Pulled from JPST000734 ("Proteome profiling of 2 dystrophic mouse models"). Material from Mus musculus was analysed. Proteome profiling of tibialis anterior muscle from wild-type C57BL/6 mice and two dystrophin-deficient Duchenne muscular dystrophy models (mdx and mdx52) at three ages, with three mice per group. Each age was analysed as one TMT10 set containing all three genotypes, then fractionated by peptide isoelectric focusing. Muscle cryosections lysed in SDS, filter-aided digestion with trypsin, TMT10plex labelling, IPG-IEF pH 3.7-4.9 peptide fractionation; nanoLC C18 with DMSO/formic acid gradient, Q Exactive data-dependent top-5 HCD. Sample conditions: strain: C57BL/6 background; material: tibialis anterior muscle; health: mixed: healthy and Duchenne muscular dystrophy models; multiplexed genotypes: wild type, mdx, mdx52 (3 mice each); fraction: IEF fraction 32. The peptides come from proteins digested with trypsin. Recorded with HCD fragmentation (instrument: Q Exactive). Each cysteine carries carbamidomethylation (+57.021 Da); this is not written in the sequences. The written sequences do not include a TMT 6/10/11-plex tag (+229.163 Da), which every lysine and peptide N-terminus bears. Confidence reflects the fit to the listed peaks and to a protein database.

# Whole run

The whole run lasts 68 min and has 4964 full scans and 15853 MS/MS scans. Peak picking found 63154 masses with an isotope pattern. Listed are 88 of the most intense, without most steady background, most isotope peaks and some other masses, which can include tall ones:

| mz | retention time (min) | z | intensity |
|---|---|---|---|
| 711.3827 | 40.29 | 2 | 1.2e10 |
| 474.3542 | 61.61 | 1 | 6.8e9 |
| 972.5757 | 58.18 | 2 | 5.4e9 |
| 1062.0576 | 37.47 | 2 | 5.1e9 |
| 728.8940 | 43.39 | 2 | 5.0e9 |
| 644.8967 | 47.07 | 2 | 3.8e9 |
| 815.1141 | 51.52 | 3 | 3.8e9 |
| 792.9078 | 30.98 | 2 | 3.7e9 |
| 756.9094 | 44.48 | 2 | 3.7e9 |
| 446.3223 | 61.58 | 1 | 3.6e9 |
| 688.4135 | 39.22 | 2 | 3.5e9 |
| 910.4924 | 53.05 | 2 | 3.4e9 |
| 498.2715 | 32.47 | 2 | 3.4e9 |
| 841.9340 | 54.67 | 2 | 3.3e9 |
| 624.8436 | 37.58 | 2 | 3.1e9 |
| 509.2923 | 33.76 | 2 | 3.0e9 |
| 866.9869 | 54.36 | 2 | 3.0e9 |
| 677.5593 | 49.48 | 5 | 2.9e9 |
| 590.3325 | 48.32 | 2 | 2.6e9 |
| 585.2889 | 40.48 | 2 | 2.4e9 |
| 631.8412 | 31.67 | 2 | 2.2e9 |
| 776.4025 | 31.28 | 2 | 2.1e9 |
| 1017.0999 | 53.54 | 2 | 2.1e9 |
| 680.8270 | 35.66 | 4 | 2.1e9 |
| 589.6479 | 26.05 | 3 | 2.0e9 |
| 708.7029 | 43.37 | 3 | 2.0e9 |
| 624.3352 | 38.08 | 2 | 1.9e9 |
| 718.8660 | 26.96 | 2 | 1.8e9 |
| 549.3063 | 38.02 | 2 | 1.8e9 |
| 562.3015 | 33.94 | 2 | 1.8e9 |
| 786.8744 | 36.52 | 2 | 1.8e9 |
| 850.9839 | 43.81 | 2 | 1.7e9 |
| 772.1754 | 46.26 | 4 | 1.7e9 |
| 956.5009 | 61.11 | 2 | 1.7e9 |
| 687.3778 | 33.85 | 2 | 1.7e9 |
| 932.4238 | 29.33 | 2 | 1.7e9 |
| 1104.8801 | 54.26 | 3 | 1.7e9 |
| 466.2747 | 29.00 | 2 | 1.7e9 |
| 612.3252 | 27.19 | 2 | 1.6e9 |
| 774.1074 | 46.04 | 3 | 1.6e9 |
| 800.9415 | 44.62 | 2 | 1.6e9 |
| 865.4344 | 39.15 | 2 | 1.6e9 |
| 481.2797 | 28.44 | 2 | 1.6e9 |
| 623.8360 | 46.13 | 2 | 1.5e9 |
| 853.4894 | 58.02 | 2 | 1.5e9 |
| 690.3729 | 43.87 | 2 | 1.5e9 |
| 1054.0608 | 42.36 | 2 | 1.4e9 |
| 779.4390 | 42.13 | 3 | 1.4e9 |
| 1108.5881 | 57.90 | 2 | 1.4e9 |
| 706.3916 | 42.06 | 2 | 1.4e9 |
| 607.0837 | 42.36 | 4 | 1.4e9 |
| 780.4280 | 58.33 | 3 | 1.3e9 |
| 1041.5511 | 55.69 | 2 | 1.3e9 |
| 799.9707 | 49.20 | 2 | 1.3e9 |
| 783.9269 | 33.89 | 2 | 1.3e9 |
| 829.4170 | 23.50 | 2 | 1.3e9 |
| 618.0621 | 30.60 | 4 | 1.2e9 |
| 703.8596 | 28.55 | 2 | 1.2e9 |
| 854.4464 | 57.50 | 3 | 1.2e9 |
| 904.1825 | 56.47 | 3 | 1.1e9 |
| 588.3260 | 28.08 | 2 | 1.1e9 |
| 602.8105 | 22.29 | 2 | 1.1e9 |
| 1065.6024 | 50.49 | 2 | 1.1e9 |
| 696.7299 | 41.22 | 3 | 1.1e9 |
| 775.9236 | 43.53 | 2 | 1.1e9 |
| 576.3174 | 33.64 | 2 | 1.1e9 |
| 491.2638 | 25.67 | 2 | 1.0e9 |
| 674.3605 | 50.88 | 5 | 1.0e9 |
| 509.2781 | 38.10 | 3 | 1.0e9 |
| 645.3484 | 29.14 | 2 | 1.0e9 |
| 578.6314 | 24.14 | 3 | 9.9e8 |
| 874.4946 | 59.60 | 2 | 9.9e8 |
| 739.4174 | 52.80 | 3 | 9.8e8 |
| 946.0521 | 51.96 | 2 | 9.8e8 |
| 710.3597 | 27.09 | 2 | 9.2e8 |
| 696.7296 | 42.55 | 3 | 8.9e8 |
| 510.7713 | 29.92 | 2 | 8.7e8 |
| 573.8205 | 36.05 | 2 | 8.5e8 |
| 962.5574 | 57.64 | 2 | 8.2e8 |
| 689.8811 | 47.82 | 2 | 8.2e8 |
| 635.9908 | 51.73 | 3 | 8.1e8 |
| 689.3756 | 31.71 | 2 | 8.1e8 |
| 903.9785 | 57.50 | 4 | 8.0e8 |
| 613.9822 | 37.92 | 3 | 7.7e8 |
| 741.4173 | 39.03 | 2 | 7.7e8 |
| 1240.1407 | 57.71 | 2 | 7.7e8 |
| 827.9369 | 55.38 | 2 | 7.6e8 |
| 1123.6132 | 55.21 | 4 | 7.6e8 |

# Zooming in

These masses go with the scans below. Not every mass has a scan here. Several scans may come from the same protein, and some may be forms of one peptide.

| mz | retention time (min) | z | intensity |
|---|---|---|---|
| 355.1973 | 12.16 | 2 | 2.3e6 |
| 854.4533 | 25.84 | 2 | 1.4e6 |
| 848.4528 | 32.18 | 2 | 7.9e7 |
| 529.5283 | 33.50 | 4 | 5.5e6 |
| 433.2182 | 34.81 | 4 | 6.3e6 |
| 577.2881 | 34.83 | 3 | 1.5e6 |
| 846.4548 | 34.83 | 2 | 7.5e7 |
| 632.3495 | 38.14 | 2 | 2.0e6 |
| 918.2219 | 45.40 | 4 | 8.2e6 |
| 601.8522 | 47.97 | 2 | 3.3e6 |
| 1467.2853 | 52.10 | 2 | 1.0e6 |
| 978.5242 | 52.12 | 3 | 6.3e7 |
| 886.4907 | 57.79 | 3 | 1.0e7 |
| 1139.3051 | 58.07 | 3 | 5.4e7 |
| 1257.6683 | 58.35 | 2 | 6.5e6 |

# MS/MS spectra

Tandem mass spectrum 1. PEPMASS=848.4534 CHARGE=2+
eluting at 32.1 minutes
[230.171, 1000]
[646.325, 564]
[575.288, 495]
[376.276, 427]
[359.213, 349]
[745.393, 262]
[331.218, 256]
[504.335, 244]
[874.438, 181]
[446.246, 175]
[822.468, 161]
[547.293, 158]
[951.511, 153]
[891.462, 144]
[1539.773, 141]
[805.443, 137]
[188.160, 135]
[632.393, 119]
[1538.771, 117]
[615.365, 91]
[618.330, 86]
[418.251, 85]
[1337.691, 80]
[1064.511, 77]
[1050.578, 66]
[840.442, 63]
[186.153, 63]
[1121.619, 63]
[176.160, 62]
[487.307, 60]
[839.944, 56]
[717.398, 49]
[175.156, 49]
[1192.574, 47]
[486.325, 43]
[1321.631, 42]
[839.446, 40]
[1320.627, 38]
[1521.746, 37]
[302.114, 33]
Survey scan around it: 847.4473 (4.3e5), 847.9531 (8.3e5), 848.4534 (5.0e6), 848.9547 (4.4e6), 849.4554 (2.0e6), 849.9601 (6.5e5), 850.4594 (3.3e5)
Fragment annotation:
  376.276 y1
  504.335 y2
  632.393 y3
  822.468 y4
  951.511 y5
  1050.578 y6
  1121.619 y7
  1337.691 y9
  359.213 b1
  446.246 b2
  575.288 b3
  646.325 b4
  745.393 b5
  874.438 b6
  1064.511 b7
  1192.574 b8
  1320.627 b9
  486.325 y2-H2O
  487.307 y2-NH3
  615.365 y3-NH3
  805.443 y4-NH3
  331.218 a1
  418.251 a2
  547.293 a3
  618.330 a4
  717.398 a5
  839.446 precursor-H2O 2+
  839.944 precursor-NH3 2+
  230.171 whole tag
  840.442 precursor-NH3 2+ iso1
  1321.631 b9 iso1
ID: ESEAVEW[Trp->Kynurenin]QQK 90%
Source protein: Moesin (Msn, P26041)

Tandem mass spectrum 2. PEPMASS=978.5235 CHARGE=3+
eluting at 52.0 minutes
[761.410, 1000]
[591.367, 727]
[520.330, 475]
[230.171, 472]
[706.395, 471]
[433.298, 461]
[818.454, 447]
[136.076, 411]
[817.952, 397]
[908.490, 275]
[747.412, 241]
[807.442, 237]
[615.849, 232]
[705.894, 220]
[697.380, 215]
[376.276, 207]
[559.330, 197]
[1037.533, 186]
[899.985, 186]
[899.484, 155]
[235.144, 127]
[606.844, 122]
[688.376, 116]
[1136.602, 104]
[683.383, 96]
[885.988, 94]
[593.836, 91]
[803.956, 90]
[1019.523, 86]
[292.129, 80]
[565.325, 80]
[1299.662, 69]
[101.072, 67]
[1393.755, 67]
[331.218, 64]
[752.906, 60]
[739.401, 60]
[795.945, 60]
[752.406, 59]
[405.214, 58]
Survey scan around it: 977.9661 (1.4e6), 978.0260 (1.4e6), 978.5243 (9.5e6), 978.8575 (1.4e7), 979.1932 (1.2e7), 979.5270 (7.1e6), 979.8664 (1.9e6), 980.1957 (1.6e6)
Fragment annotation:
  376.276 y1
  433.298 y2
  520.330 y3
  591.367 y4
  706.395 y5
  807.442 y6
  908.490 y7
  1037.533 y8
  1136.602 y9
  1299.662 y10
  331.218 b1
  559.330 b3
  565.325 b8 2+
  615.849 b9 2+
  1393.755 b10
  697.380 b10 2+
  761.410 b11 2+
  817.952 b12 2+
  899.484 b13 2+
  1019.523 y8-H2O
  606.844 b9-H2O 2+
  752.406 b11-H2O 2+
  292.129 int. YQ
  405.214 int. YQL
  101.072 immonium Q
  136.076 immonium Y
  230.171 whole tag
  752.906 b11-H2O 2+ iso1
  818.454 b12 2+ iso1
  899.985 b13 2+ iso1
ID: TLDRETIATYQLYVETTDASGK 99%
Source protein: Cadherin-13 (Cdh13, Q9WTR5)

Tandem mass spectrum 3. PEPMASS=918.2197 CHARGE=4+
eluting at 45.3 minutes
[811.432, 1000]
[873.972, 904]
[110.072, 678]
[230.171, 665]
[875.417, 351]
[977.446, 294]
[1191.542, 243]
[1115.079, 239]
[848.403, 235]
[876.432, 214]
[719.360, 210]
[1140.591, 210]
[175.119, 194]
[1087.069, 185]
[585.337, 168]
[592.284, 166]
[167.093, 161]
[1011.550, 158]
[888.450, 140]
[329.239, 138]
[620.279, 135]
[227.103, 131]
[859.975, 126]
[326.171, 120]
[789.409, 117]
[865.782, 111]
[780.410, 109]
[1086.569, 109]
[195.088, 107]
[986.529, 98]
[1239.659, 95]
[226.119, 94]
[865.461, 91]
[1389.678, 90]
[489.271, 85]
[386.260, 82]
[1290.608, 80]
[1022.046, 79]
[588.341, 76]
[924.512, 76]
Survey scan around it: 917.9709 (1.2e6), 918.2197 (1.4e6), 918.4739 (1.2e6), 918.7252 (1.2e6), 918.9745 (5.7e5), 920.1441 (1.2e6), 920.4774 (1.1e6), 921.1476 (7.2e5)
Fragment annotation:
  175.119 y1
  1140.591 y18 2+
  1239.659 y20 2+
  329.239 b1
  489.271 b2
  719.360 b4
  848.403 b5
  977.446 b6
  1191.542 b8
  1290.608 b9
  1389.678 b10
  873.972 b11 2+
  986.529 b13 2+
  1022.046 b14 2+
  1086.569 b15 2+
  1115.079 b16 2+
  789.409 b17 3+
  585.337 y5-CH4SO
  811.432 y7-CH4SO
  924.512 y8-CH4SO
  1011.550 y9-CH4SO
  167.093 int. GH-CO
  195.088 int. GH
  226.119 int. PQ
  227.103 int. PE
  326.171 int. PEV
  620.279 int. PQAEGH
  110.072 immonium H
  230.171 whole tag
  1087.069 b15 2+ iso1
ID: VCTEEEVDVVKPQAEGHVESIPEVVM[Oxidation]ER selected as M+1 90% / VCTEEEVDVVKPQAEGHVESIP[Oxidation]EVVMER selected as M+1 5%
Same sequence; the site is what is uncertain.
Source protein: Myosin XVIIIb (Myo18b, E9PV66)

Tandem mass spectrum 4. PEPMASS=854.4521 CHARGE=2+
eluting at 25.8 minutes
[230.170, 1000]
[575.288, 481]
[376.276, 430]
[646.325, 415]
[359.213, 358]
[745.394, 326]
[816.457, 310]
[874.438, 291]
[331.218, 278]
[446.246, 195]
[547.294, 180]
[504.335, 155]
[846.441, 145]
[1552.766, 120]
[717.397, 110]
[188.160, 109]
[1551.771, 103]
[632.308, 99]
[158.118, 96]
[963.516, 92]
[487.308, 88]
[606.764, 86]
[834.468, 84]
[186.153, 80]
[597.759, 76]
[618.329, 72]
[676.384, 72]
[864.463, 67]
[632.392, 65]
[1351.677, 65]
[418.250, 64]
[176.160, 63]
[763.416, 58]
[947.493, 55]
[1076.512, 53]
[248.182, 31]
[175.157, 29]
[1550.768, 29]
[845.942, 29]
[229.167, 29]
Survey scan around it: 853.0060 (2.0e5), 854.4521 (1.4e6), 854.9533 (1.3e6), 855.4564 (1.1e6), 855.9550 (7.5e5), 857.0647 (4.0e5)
Against scan 1, the neutral mass is about 12.00 Da heavier. Shared peaks include that scan's b2, b3, b4, b5, b6, y1, y2 and y3. Shifted by that mass: scan 1's b7 to 1076.512, y4 to 834.468, y5 to 963.516.
Fragment annotation:
  376.276 y1
  504.335 y2
  632.392 y3
  834.468 y4
  963.516 y5
  359.213 b1
  446.246 b2
  575.288 b3
  646.325 b4
  745.394 b5
  874.438 b6
  1076.512 b7
  487.308 y2-NH3
  816.457 y4-H2O
  331.218 a1
  418.250 a2
  547.294 a3
  618.329 a4
  717.397 a5
  846.441 a6
  845.942 precursor-NH3 2+
  230.170 whole tag
ID: ESEAVEW[Oxidation]QQK 90%
Source protein: Moesin (Msn, P26041)

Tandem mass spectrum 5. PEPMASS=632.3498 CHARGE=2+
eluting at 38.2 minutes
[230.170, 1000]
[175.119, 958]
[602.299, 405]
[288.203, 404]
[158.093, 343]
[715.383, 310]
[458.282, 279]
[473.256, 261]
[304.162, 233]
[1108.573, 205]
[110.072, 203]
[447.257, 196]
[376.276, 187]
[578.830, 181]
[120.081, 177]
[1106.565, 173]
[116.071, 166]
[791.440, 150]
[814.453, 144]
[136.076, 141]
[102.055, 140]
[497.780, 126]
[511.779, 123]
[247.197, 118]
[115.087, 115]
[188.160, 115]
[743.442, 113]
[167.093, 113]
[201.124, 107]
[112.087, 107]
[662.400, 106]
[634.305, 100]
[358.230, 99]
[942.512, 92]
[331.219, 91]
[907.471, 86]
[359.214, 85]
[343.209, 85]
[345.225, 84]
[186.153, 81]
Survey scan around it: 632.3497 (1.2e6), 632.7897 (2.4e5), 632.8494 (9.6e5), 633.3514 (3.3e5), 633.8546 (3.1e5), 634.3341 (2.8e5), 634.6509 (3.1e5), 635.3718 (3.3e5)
Fragment annotation:
  175.119 y1
  662.400 y5
  791.440 y6
  358.230 b1
  473.256 b2
  602.299 b3
  715.383 b4
  814.453 b5
  942.512 b6
  158.093 y1-NH3
  102.055 immonium E
  112.087 immonium R-NH3
  120.081 immonium F
  230.170 whole tag
ID: QDEIVQFR 99%
Source protein: Phosphodiesterase 4D interacting protein (myomegalin) (Pde4dip, G3X9L9)

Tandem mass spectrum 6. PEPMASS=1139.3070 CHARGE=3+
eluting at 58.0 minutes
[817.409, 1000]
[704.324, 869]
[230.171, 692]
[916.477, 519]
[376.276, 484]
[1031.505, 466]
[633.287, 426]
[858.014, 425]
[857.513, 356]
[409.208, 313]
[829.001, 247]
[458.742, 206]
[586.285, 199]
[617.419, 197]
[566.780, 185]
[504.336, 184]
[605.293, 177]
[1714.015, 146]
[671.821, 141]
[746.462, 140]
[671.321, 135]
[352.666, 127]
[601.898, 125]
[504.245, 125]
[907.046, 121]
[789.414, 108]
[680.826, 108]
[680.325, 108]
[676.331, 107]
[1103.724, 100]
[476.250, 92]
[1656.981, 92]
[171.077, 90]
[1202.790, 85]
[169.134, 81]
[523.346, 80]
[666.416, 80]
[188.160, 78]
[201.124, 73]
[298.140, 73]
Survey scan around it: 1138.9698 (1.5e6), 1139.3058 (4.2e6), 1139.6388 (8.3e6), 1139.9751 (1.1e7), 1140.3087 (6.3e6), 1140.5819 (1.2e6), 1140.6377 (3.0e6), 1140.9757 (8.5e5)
Fragment annotation:
  376.276 y1
  504.336 y2
  617.419 y3
  746.462 y4
  1103.724 y5
  1202.790 y6
  601.898 y6 2+
  666.416 y7 2+
  1656.981 y10
  829.001 y10 2+
  1714.015 y11
  857.513 y11 2+
  907.046 y12 2+
  504.245 b3
  633.287 b4
  704.324 b5
  817.409 b6
  916.477 b7
  1031.505 b8
  476.250 a3
  605.293 a4
  676.331 a5
  789.414 a6
  201.124 int. SL
  230.171 whole tag
  858.014 y11 2+ iso1
ID: GGCEAIVDTGTSLLVGPVEEVKELQK 99%
Source protein: Cathepsin D (Ctsd, P18242)

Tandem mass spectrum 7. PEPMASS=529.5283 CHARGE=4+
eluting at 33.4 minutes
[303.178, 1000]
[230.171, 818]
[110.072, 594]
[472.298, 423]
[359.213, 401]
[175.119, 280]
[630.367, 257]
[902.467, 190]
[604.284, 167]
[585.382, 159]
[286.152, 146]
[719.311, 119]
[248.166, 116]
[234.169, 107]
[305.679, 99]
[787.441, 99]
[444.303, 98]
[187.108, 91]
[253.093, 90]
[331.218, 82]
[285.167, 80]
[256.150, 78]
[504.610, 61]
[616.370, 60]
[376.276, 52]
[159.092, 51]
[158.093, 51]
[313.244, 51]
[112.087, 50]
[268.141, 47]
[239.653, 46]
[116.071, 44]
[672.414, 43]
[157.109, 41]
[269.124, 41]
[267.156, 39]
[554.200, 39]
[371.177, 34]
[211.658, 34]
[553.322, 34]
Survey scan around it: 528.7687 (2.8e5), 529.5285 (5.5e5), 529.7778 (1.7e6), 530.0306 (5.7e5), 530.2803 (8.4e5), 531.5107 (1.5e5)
Fragment annotation:
  175.119 y1
  303.178 y2
  604.284 y4
  719.311 y5
  359.213 b1
  472.298 b2
  585.382 b3
  672.414 b4
  787.441 b5
  902.467 b6
  630.367 b7 2+
  504.610 b9 3+
  157.109 y1-H2O
  158.093 y1-NH3
  285.167 y2-H2O
  286.152 y2-NH3
  331.218 a1
  444.303 a2
  253.093 int. HD
  554.200 int. HDWD
  110.072 immonium H
  112.087 immonium R-NH3
  159.092 immonium W
  230.171 whole tag
ID: EILSDDKHDWDQR 99%
Source protein: CLIP-associating protein 2 (Clasp2, Q8BRT1)

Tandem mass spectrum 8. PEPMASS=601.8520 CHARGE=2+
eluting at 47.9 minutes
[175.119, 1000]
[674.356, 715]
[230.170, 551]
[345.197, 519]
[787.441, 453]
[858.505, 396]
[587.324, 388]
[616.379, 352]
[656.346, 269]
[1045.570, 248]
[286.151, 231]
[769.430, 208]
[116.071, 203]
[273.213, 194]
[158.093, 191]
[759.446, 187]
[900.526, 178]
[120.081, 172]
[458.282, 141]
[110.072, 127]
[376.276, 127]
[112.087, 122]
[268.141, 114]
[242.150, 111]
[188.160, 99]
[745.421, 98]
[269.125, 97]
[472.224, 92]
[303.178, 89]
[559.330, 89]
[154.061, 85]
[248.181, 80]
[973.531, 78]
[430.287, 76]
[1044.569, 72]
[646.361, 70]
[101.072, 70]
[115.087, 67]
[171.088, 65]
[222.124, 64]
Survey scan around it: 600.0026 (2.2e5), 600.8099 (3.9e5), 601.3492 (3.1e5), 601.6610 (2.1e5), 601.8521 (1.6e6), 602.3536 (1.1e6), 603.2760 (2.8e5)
Fragment annotation:
  175.119 y1
  303.178 y2
  616.379 y5
  745.421 y6
  858.505 y7
  345.197 b1
  458.282 b2
  587.324 b3
  674.356 b4
  787.441 b5
  900.526 b6
  158.093 y1-NH3
  286.151 y2-NH3
  656.346 b4-H2O
  769.430 b5-H2O
  430.287 a2
  559.330 a3
  646.361 a4
  759.446 a5
  242.150 int. IQ
  101.072 immonium Q
  112.087 immonium R-NH3
  230.170 whole tag
ID: DLESLIQR 99%
Source protein: Phosphodiesterase 4D interacting protein (myomegalin) (Pde4dip, G3X9L9)

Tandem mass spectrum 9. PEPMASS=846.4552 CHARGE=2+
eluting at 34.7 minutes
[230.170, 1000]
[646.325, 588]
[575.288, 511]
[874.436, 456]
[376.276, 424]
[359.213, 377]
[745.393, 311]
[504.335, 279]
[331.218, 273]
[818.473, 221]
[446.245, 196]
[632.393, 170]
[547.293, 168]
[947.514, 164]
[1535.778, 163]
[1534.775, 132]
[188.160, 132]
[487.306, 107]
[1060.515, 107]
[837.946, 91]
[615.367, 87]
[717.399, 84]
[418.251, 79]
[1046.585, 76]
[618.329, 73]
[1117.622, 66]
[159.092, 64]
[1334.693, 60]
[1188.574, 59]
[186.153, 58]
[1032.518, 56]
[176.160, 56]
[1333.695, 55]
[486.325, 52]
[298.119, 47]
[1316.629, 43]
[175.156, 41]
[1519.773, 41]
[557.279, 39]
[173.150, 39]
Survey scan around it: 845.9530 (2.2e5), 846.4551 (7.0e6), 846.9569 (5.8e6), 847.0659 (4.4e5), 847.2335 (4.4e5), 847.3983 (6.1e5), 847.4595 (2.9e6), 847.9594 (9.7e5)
Relative to scan 1, the neutral mass is about 4.00 Da lighter. The peaks in common include that scan's b2, b3, b4, b5, b6, y1, y2 and y3. Moved by the same mass: scan 1's b7 to 1060.515, b8 to 1188.574, b9 to 1316.629, y4 to 818.473, y5 to 947.514.
Fragment annotation:
  376.276 y1
  504.335 y2
  632.393 y3
  818.473 y4
  947.514 y5
  1046.585 y6
  1117.622 y7
  1333.695 y9
  359.213 b1
  446.245 b2
  575.288 b3
  646.325 b4
  745.393 b5
  874.436 b6
  1060.515 b7
  1188.574 b8
  1316.629 b9
  486.325 y2-H2O
  487.306 y2-NH3
  615.367 y3-NH3
  557.279 b3-H2O
  331.218 a1
  418.251 a2
  547.293 a3
  618.329 a4
  717.399 a5
  1032.518 a7
  837.946 precursor-NH3 2+
  159.092 immonium W
  230.170 whole tag
  1334.693 y9 iso1
ID: ESEAVEWQQK 99%
Source protein: Moesin (Msn, P26041)

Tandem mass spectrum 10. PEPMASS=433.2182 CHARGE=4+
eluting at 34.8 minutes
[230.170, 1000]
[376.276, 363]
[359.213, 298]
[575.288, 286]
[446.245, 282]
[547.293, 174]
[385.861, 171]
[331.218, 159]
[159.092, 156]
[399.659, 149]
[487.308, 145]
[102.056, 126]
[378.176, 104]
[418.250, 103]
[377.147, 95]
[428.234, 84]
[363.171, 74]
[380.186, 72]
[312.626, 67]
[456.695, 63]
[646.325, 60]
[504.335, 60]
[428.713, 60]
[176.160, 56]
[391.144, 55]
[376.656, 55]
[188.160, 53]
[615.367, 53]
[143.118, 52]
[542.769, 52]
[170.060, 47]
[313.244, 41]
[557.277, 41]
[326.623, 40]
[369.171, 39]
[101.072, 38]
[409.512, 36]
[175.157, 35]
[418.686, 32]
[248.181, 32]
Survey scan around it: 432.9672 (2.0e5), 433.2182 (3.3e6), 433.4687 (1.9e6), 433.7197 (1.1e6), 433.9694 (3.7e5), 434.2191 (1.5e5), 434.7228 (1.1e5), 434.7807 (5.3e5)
Against scan 9, this peptide measures about 37.95 Da heavier. Shared peaks include scan 9's b1, b2, b3, b4, y1 and y2.
Fragment annotation:
  376.276 y1
  504.335 y2
  542.769 y6 2+
  359.213 b1
  446.245 b2
  575.288 b3
  646.325 b4
  487.308 y2-NH3
  615.367 y3-NH3
  428.234 b2-H2O
  557.277 b3-H2O
  331.218 a1
  418.250 a2
  547.293 a3
  428.713 precursor-H2O 4+
  101.072 immonium Q
  102.056 immonium E
  159.092 immonium W
  230.170 whole tag
ID: ESEAVEWQQK, carrying a calcium ion in place of two protons (+37.947 Da) at an undetermined site 90%
Source protein: Moesin (Msn, P26041)

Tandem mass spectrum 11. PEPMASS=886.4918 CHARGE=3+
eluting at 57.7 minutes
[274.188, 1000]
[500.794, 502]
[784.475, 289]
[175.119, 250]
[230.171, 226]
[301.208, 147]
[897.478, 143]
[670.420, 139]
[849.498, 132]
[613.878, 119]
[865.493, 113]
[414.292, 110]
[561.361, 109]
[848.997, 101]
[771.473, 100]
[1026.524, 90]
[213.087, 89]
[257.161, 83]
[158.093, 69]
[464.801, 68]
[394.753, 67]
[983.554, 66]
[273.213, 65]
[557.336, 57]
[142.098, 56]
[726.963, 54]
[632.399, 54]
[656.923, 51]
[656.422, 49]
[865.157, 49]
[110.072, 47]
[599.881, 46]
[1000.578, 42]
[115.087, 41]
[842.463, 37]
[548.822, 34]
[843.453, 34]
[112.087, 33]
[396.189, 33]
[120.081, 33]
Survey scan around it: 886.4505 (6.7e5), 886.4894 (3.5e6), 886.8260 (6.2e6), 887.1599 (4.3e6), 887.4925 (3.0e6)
Fragment annotation:
  175.119 y1
  274.188 y2
  301.208 b1
  414.292 b2
  561.361 b3
  632.399 b4
  394.753 b5 2+
  1000.578 b7
  500.794 b7 2+
  557.336 b8 2+
  613.878 b9 2+
  670.420 b10 2+
  726.963 b11 2+
  784.475 b12 2+
  848.997 b13 2+
  158.093 y1-NH3
  257.161 y2-NH3
  897.478 y8-CH4SO
  1026.524 y9-CH4SO
  771.473 b5-NH3
  983.554 b7-NH3
  548.822 b8-NH3 2+
  273.213 a1
  865.157 precursor-CH4SO 3+
  213.087 int. PD
  112.087 immonium R-NH3
  120.081 immonium F
  230.171 whole tag
  849.498 b13 2+ iso1
  865.493 precursor-CH4SO 3+ iso1
ID: ALFARPDLLLLDEPTNM[Oxidation]LDVR 99%
Source protein: ATP-binding cassette sub-family F member 3 (Abcf3, Q8K268)

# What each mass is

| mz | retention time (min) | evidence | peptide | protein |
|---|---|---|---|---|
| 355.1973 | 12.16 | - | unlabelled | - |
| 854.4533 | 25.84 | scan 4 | ESEAVEW[Oxidation]QQK | Msn |
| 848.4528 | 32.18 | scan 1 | ESEAVEW[Trp->Kynurenin]QQK | Msn |
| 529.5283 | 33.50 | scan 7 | EILSDDKHDWDQR | Clasp2 |
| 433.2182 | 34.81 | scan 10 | ESEAVEWQQK, carrying a calcium ion in place of two protons (+37.947 Da) at an undetermined site | Msn |
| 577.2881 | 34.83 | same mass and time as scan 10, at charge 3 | ESEAVEWQQK plus a calcium ion in place of two protons (+37.947 Da), site not determined | Msn |
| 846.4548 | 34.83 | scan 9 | ESEAVEWQQK | Msn |
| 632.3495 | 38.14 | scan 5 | QDEIVQFR | Pde4dip |
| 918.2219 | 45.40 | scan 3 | VCTEEEVDVVKPQAEGHVESIPEVVM[Oxidation]ER selected as M+1 (site uncertain) | Myo18b |
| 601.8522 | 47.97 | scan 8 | DLESLIQR | Pde4dip |
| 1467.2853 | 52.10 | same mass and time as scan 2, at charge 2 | TLDRETIATYQLYVETTDASGK | Cdh13 |
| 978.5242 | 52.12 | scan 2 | TLDRETIATYQLYVETTDASGK | Cdh13 |
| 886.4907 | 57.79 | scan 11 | ALFARPDLLLLDEPTNM[Oxidation]LDVR | Abcf3 |
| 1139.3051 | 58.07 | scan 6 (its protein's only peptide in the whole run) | GGCEAIVDTGTSLLVGPVEEVKELQK | Ctsd (rests on one peptide) |
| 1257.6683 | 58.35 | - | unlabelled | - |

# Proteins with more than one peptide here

- Scans 5 and 8: 2 peptides of Phosphodiesterase 4D interacting protein (myomegalin) (Pde4dip, G3X9L9). These scans cover residues 1558-1565 and 2089-2096 of its 2463 residues.